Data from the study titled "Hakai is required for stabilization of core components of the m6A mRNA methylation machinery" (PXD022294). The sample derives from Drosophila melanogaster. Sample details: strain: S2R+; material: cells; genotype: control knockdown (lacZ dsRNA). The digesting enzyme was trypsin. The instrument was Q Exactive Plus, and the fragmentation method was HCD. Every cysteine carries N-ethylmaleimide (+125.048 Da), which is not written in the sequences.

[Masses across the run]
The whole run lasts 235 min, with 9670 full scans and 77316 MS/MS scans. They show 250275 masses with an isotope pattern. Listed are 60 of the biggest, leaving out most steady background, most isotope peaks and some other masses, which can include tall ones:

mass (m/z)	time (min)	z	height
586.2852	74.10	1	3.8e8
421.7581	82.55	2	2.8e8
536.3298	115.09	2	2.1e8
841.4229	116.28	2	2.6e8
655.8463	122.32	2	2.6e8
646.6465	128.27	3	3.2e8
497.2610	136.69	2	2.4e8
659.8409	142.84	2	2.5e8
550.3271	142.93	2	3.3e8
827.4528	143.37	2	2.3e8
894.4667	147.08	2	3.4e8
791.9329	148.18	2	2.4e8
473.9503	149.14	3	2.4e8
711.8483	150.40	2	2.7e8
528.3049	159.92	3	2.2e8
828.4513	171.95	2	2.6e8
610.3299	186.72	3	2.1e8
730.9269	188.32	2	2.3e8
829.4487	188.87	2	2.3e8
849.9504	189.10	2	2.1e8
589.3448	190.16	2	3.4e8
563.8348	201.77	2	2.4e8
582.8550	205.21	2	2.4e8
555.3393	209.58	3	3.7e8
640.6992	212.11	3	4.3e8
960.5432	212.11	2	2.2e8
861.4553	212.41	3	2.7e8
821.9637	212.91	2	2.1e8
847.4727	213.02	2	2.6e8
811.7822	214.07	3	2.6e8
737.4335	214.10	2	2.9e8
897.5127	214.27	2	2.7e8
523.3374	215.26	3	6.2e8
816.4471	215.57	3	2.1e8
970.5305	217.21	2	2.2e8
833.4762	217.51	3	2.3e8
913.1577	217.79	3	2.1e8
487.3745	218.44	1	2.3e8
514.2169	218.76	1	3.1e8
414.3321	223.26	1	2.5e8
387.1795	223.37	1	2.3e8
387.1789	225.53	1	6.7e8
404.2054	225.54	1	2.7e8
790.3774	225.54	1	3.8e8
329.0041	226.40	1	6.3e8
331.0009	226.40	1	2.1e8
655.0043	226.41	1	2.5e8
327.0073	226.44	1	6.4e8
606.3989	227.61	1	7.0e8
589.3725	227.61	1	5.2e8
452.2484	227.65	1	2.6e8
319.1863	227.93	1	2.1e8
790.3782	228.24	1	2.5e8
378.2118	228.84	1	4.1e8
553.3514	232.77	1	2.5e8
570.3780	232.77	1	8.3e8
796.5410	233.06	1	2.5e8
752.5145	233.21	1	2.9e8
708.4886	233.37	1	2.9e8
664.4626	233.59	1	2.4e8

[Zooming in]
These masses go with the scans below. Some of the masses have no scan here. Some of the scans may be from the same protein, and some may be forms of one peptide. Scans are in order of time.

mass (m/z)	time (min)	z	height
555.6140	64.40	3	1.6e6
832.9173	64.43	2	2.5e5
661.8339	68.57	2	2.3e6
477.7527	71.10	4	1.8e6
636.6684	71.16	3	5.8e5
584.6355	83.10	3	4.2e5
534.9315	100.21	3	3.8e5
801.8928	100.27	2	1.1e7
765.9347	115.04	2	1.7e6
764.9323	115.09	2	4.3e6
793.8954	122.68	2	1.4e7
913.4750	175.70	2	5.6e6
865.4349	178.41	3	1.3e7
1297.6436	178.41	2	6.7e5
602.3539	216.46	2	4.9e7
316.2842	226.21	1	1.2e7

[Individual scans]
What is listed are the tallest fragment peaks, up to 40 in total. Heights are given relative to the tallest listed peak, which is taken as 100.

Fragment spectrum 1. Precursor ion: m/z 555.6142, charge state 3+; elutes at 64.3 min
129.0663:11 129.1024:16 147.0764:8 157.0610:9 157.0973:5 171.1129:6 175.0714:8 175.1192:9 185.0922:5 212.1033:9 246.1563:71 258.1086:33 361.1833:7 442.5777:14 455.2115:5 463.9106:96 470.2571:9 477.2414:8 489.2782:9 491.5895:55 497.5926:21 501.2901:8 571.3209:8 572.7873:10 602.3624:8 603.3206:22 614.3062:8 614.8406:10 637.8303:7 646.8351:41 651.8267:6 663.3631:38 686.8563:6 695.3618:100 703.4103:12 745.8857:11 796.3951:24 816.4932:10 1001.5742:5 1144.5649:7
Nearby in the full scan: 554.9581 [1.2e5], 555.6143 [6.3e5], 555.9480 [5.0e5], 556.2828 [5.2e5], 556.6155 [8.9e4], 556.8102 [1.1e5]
Explained peaks:
mz,ion
175.12,y1 +R
246.16,y2 +A
361.18,y3 +D
489.28,y4 +K
602.36,y5 +I
703.41,y6 +T
816.49,y7 +L
1001.57,y9 +GQ
501.29,y9 2+
603.32,y11 2+ +GM[Oxidation]
646.84,y12 2+ +S
695.36,y13 2+ +P
463.91,y13 3+
745.89,y14 2+ +T
497.59,y14 3+
175.07,b2 +SS
571.32,y11-CH4SO 2+
614.84,y12-CH4SO 2+
637.83,y12-H2O 2+
663.36,y13-CH4SO 2+
157.06,b2-H2O
258.11,b3-H2O
147.08,a2
157.10,internal PS-CO
185.09,internal PS
Candidate: SSTPSGM[Oxidation]GQLTIKDAR
Match confidence: secure
Not ruled out: none close
Source protein: MOG interacting and ectopic P-granules protein 1 (MEP-1, Q0E8J0)

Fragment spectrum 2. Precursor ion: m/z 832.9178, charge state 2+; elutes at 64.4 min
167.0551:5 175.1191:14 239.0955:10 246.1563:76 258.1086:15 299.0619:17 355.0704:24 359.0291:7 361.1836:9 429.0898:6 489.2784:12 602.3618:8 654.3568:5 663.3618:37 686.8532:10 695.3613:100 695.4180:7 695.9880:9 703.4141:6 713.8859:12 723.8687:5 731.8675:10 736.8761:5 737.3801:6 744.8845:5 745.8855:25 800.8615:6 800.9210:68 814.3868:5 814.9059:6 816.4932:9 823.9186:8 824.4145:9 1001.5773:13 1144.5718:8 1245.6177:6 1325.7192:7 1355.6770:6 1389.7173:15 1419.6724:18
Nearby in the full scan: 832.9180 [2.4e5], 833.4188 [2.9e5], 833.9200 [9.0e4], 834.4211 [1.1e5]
Same neutral mass as scan 1, at another charge and at about the same time. Shared peaks include scan 1's y3, y4, y5, y6, y7, y9, y13 2+ and y14 2+.
Explained peaks:
mz,ion
175.12,y1 +R
246.16,y2 +A
361.18,y3 +D
489.28,y4 +K
602.36,y5 +I
703.41,y6 +T
816.49,y7 +L
1001.58,y9 +GQ
1389.72,y13
695.36,y13 2+
745.89,y14 2+ +T
1419.67,b14
1325.72,y13-CH4SO
663.36,y13-CH4SO 2+
686.85,y13-NH3 2+
713.89,y14-CH4SO 2+
736.88,y14-H2O 2+
258.11,b3-H2O
1355.68,b14-CH4SO
800.92,precursor-CH4SO 2+
823.92,precursor-H2O 2+
737.38,y14-H2O 2+ iso1
824.41,precursor-H2O 2+ iso1
Candidate: SSTPSGM[Oxidation]GQLTIKDAR
Match confidence: secure
Not ruled out: none close
Source protein: MOG interacting and ectopic P-granules protein 1 (MEP-1, Q0E8J0)

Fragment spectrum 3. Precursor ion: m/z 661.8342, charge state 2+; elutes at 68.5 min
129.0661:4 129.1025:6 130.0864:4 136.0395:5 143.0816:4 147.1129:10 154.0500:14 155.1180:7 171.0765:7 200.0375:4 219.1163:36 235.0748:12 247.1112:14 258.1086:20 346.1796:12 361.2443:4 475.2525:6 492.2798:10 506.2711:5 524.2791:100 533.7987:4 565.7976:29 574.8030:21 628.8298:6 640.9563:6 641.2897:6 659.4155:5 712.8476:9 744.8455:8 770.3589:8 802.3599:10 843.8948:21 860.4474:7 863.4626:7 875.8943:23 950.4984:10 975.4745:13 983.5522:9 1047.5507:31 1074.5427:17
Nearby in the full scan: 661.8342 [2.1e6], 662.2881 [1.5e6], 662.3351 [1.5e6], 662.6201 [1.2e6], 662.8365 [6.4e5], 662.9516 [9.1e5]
Against scan 1, the neutral mass is about 342.17 Da lighter. Shifted by that mass, divided by the ion's charge: scan 1's y4 to 147.11 (y1 here), y6 to 361.24 (y3 here), y9 to 659.42 (y6 here), y13 2+ to 524.28 (y10 2+ here), y14 2+ to 574.80 (y11 2+ here).
Explained peaks:
mz,ion
147.11,y1 +K
361.24,y3 +TI
659.42,y6 +GQL
863.46,y8 +GM[Oxidation]
950.50,y9 +S
1047.55,y10 +P
524.28,y10 2+
574.80,y11 2+ +T
129.10,y1-H2O
130.09,y1-NH3
983.55,y10-CH4SO
492.28,y10-CH4SO 2+
565.80,y11-H2O 2+
258.11,b3-H2O
Candidate: SSTPSGM[Oxidation]GQLTIK
Match confidence: secure
Not ruled out: none close
Source protein: MOG interacting and ectopic P-granules protein 1 (MEP-1, Q0E8J0)
Looks chimeric with: M[Oxidation]VVDSNALAQEK/2 at m/z 660.83, with b2 247.11, b3 346.18, y4 475.25, y8 860.45, y9 975.47, y10 1074.54

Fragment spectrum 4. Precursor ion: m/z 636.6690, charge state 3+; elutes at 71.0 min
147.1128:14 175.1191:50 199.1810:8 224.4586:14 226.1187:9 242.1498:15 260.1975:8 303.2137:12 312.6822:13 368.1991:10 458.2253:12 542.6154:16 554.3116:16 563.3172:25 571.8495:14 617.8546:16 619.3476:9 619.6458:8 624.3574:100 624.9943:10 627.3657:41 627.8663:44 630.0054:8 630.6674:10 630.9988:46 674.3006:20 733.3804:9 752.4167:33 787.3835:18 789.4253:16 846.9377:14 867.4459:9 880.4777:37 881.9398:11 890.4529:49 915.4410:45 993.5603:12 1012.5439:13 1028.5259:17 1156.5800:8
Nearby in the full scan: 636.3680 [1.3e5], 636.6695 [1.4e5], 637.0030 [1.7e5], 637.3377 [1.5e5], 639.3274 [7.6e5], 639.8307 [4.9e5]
Explained peaks:
mz,ion
175.12,y1 +R
303.21,y2 +K
624.36,y5 +PSH
312.68,y5 2+
752.42,y6 +Q
880.48,y7 +Q
993.56,y8 +L
617.85,y10 2+ +LQ
789.43,y13 2+ +LDD
846.94,y14 2+ +D
890.45,y15 2+ +S
674.30,b6
787.38,b7 +L
915.44,b8 +Q
458.23,b8 2+
1028.53,b9 +L
1156.58,b10 +Q
867.45,b15 2+
368.20,y6-NH3 2+
881.94,y15-NH3 2+
630.67,precursor-H2O 3+
631.00,precursor-NH3 3+
226.12,internal QP
242.15,internal LQ
Candidate: KSDLDDLQLQQPSHKR
Match confidence: secure
Not ruled out: none close
Source protein: MOG interacting and ectopic P-granules protein 1 (MEP-1, Q0E8J0)

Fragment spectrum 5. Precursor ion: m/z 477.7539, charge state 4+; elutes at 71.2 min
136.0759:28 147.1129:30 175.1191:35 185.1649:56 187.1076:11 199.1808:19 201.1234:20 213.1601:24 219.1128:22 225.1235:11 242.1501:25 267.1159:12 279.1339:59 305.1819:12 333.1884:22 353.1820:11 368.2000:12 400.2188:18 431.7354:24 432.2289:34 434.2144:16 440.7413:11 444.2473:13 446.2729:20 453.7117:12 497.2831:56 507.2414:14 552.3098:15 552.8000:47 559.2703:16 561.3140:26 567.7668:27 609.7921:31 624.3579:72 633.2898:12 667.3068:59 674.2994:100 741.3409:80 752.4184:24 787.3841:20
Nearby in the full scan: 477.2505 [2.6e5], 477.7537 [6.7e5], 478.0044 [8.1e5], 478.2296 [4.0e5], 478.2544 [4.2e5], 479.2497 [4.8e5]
The same neutral mass as scan 4, in a different charge state and at about the same time. Recurring here: scan 4's b6, b7, y1, y5 and y6.
Explained peaks:
mz,ion
175.12,y1 +R
624.36,y5
752.42,y6 +Q
440.74,y7 2+ +Q
497.28,y8 2+ +L
561.31,y9 2+ +Q
444.25,b4
559.27,b5 +D
674.30,b6 +D
787.38,b7 +L
368.20,y6-NH3 2+
431.74,y7-H2O 2+
432.23,y7-NH3 2+
552.31,y9-H2O 2+
552.80,y9-NH3 2+
242.15,internal LQ
Candidate: KSDLDDLQLQQPSHKR
Match confidence: secure
Not ruled out: none close
Source protein: MOG interacting and ectopic P-granules protein 1 (MEP-1, Q0E8J0)

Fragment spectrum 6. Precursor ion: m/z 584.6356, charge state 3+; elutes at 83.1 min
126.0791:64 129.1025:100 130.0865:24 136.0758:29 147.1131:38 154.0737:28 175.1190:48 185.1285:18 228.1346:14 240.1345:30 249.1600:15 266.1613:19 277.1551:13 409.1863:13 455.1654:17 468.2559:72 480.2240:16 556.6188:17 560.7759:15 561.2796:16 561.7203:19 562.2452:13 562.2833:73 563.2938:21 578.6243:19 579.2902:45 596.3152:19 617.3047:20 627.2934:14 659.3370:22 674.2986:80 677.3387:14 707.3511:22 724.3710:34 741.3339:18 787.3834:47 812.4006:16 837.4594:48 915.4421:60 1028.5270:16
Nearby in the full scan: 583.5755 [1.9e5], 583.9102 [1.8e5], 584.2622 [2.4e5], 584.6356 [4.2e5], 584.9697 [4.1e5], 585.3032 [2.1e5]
Relative to scan 4, the neutral mass is about 156.10 Da lighter. The peaks in common include that scan's b6, b7, b8 and b9. Shifted by that mass: scan 4's y2 to 147.11 (y1 here), y5 to 468.26 (y4 here), y6 to 596.32 (y5 here), y7 to 724.37 (y6 here), y8 to 837.46 (y7 here).
Explained peaks:
mz,ion
147.11,y1 +K
468.26,y4 +PSH
596.32,y5 +Q
724.37,y6 +Q
837.46,y7 +L
812.40,y14 2+
674.30,b6
787.38,b7 +L
915.44,b8 +Q
1028.53,b9 +L
129.10,y1-H2O
130.09,y1-NH3
266.16,y2-H2O
579.29,y5-NH3
707.35,y6-NH3
Candidate: KSDLDDLQLQQPSHK
Match confidence: secure
Not ruled out: none close
Source protein: MOG interacting and ectopic P-granules protein 1 (MEP-1, Q0E8J0)

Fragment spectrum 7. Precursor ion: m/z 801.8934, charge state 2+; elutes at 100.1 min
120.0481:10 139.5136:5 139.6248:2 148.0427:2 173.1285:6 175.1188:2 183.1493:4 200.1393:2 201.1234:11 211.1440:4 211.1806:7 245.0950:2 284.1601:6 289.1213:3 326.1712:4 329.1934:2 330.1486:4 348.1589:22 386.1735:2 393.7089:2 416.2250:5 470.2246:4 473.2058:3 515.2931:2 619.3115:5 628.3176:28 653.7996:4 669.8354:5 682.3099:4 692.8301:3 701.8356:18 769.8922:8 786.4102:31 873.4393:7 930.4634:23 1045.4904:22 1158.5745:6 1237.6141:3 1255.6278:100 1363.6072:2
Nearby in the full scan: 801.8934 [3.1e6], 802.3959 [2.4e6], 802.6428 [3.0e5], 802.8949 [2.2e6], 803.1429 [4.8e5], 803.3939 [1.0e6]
Explained peaks:
mz,ion
175.12,y1 +R
329.19,y3 +GP
416.23,y4 +S
515.29,y5 +V
786.41,y8 +PSS
393.71,y8 2+
873.44,y9 +S
930.46,y10 +G
1045.49,y11 +D
1158.57,y12 +L
1255.63,y13 +P
628.32,y13 2+
701.84,y14 2+ +M[Oxidation]
201.12,b2 +SL
348.16,b3 +M[Oxidation]
1237.61,y13-H2O
619.31,y13-H2O 2+
669.84,y14-CH4SO 2+
692.83,y14-H2O 2+
284.16,b3-CH4SO
330.15,b3-H2O
173.13,a2
769.89,precursor-CH4SO 2+
183.15,internal PL-CO
211.14,internal PL
245.10,internal M[Oxidation]P
326.17,internal PLD
470.22,internal PLDGS
473.21,internal M[Oxidation]PLD
Candidate: SLM[Oxidation]PLDGSPSSVSGPR
Match confidence: secure
Not ruled out: none close
Source protein: MOG interacting and ectopic P-granules protein 1 (MEP-1, Q0E8J0)

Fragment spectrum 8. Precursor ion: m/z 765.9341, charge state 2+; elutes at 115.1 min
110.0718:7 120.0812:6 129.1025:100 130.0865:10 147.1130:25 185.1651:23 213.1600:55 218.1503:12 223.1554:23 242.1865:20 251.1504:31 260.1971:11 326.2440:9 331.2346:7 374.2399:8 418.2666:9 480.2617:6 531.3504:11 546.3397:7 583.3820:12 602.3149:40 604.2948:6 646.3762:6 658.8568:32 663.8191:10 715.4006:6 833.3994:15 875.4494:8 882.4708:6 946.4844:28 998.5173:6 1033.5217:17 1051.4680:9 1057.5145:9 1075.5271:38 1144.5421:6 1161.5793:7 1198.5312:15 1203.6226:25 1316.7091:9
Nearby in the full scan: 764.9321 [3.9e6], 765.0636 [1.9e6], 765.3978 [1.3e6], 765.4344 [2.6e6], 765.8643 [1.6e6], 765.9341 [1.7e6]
Explained peaks:
mz,ion
147.11,y1 +K
260.20,y2 +L
331.23,y3 +A
418.27,y4 +S
531.35,y5 +L
646.38,y6 +D
875.45,y8 +ND
946.48,y9 +A
1075.53,y10 +E
1203.62,y11 +K
602.31,y11 2+
1316.71,y12 +I
658.86,y12 2+
715.40,y13 2+ +L
213.16,b2 +VL
326.24,b3 +I
583.38,b5 +KE
998.52,b9
129.10,y1-H2O
130.09,y1-NH3
242.19,y2-H2O
1057.51,y10-H2O
185.17,a2
Candidate: VLIKEANDDLSALK at M+2
Match confidence: secure
Not ruled out: none close
Source protein: MOG interacting and ectopic P-granules protein 1 (MEP-1, Q0E8J0)

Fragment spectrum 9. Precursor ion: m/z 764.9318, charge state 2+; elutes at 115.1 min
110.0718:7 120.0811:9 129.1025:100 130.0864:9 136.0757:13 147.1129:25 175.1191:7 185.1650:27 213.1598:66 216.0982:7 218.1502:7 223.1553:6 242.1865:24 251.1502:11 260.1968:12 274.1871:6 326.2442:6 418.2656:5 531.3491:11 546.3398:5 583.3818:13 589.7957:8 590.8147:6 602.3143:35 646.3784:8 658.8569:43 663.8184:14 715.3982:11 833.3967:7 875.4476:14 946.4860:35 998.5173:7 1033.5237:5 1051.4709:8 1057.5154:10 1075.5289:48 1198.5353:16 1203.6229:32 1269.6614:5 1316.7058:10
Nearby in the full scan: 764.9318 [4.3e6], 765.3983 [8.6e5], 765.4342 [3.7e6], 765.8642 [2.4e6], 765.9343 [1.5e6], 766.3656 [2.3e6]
Explained peaks:
mz,ion
147.11,y1 +K
260.20,y2 +L
418.27,y4 +SA
531.35,y5 +L
646.38,y6 +D
875.45,y8 +ND
946.49,y9 +A
1075.53,y10 +E
1203.62,y11 +K
602.31,y11 2+
1316.71,y12 +I
658.86,y12 2+
715.40,y13 2+ +L
213.16,b2 +VL
326.24,b3 +I
583.38,b5 +KE
998.52,b9
1269.66,b12 +LSA
129.10,y1-H2O
130.09,y1-NH3
242.19,y2-H2O
1057.52,y10-H2O
590.81,b11-H2O 2+
185.17,a2
Candidate: VLIKEANDDLSALK
Match confidence: secure
Not ruled out: none close
Source protein: MOG interacting and ectopic P-granules protein 1 (MEP-1, Q0E8J0)

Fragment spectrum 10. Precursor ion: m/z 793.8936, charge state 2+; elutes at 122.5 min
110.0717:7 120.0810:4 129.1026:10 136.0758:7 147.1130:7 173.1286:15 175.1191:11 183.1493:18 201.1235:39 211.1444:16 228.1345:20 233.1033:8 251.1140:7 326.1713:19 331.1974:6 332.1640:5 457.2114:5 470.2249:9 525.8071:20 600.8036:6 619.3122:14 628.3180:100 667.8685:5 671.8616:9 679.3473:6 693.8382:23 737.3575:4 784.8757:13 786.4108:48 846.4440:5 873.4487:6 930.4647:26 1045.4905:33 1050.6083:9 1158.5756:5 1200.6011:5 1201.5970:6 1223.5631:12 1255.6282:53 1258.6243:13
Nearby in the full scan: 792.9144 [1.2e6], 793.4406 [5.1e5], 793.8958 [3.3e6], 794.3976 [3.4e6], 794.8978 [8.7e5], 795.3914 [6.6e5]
Relative to scan 7, this peptide measures about 16.00 Da lighter. The peaks in common include scan 7's y1, y8, y9, y10, y11, y12, y13 and y13 2+. Moved by the same mass, divided by the ion's charge: that scan's b3 to 332.16, y14 2+ to 693.84.
Explained peaks:
mz,ion
175.12,y1 +R
786.41,y8
873.45,y9 +S
930.46,y10 +G
1045.49,y11 +D
1158.58,y12 +L
1255.63,y13 +P
628.32,y13 2+
693.84,y14 2+ +M
201.12,b2 +SL
332.16,b3 +M
619.31,y13-H2O 2+
173.13,a2
183.15,internal PL-CO
211.14,internal PL
326.17,internal PLD
457.21,internal MPLD
470.22,internal PLDGS
Candidate: SLMPLDGSPSSVSGPR
Match confidence: secure
Not ruled out: none close
Source protein: MOG interacting and ectopic P-granules protein 1 (MEP-1, Q0E8J0)

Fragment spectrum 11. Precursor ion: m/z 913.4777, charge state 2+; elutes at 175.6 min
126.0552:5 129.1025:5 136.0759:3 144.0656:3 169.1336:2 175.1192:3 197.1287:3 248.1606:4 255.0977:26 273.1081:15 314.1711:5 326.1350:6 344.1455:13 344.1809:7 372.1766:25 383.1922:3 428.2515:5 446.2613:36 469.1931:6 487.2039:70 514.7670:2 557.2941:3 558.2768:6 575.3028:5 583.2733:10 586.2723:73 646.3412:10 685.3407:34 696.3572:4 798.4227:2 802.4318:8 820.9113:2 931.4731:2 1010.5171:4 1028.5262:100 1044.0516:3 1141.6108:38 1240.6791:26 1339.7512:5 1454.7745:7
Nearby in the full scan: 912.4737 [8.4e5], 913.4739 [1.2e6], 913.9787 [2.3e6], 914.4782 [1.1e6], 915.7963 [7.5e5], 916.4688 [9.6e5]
Explained peaks:
mz,ion
248.16,y2 +TK
446.26,y4 +PT
575.30,y5 +E
646.34,y6 +A
802.43,y8 +GV
931.47,y9 +E
1028.53,y10 +P
514.77,y10 2+
1141.61,y11 +L
1240.68,y12 +V
1339.75,y13 +V
1454.77,y14 +D
144.07,b1 +[Acetyl]-T
273.11,b2 +E
372.18,b3 +V
487.20,b4 +D
586.27,b5 +V
685.34,b6 +V
798.42,b7 +L
129.10,y1-H2O
428.25,y4-H2O
557.29,y5-H2O
558.28,y5-NH3
1010.52,y10-H2O
255.10,b2-H2O
469.19,b4-H2O
344.18,a3
314.17,internal VDV
326.14,internal EVD-H2O
344.15,internal EVD
383.19,internal PEGV
583.27,internal PEGVAE
Candidate: [Acetyl]-TEVDVVLPEGVAEPTTK
Match confidence: secure
Not ruled out: none close
Source protein: MOG interacting and ectopic P-granules protein 1 (MEP-1, Q0E8J0)

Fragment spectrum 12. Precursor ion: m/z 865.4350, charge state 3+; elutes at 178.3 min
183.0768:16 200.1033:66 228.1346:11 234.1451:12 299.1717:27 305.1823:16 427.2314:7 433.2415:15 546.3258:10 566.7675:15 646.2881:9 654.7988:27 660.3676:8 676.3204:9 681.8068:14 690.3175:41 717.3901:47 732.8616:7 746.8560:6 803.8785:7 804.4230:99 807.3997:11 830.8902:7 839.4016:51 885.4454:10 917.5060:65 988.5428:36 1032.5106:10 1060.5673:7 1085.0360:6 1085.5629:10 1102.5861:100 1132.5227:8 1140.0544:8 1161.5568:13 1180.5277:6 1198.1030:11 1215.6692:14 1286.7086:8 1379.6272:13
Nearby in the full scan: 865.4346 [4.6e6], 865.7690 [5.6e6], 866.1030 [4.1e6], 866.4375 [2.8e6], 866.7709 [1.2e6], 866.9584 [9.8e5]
Explained peaks:
mz,ion
234.15,y2 +SK
305.18,y3 +A
433.24,y4 +Q
546.33,y5 +L
660.37,y6 +N
717.39,y7 +G
804.42,y8 +S
917.51,y9 +L
988.54,y10 +A
1102.59,y11 +N
1215.67,y12 +I
1286.71,y13 +A
1198.10,y22 2+
200.10,b2 +AQ
299.17,b3 +V
427.23,b4 +Q
885.45,b8
1032.51,b9 +F
1161.56,b10 +E
654.80,b11 2+ +M[Oxidation]
1379.63,b12 +A
690.32,b12 2+
746.86,b13 2+ +I
803.88,b14 2+ +N
839.40,b15 2+ +A
1085.56,y11-NH3
1140.05,y21-NH3 2+
183.08,b2-NH3
646.29,b11-NH3 2+
681.81,b12-NH3 2+
830.89,b15-NH3 2+
228.13,internal QV
Candidate: AQVQNSKEFEM[Oxidation]AINALSGNLQASK
Match confidence: secure
Not ruled out: none close
Source protein: MOG interacting and ectopic P-granules protein 1 (MEP-1, Q0E8J0)

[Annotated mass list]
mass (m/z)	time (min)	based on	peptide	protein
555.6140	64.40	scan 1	SSTPSGM[Oxidation]GQLTIKDAR	MEP-1
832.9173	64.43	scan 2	SSTPSGM[Oxidation]GQLTIKDAR	MEP-1
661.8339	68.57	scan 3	SSTPSGM[Oxidation]GQLTIK	MEP-1
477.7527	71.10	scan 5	KSDLDDLQLQQPSHKR	MEP-1
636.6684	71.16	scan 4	KSDLDDLQLQQPSHKR	MEP-1
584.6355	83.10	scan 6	KSDLDDLQLQQPSHK	MEP-1
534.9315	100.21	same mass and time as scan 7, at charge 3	SLM[Oxidation]PLDGSPSSVSGPR	MEP-1
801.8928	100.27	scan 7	SLM[Oxidation]PLDGSPSSVSGPR	MEP-1
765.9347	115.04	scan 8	VLIKEANDDLSALK at M+2	MEP-1
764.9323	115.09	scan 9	VLIKEANDDLSALK	MEP-1
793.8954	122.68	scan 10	SLMPLDGSPSSVSGPR	MEP-1
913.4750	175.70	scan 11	[Acetyl]-TEVDVVLPEGVAEPTTK	MEP-1
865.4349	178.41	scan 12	AQVQNSKEFEM[Oxidation]AINALSGNLQASK	MEP-1
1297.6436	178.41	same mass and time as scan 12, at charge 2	AQVQNSKEFEM[Oxidation]AINALSGNLQASK	MEP-1
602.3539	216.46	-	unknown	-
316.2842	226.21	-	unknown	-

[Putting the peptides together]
- Scans 1, 2, 3, 4, 5, 6, 7, 8, 9, 10, 11 and 12: 8 peptides of MOG interacting and ectopic P-granules protein 1 (MEP-1, Q0E8J0). These scans cover residues 2-18, 346-361, 364-395, 568-581 and 647-670 of its 1152 residues.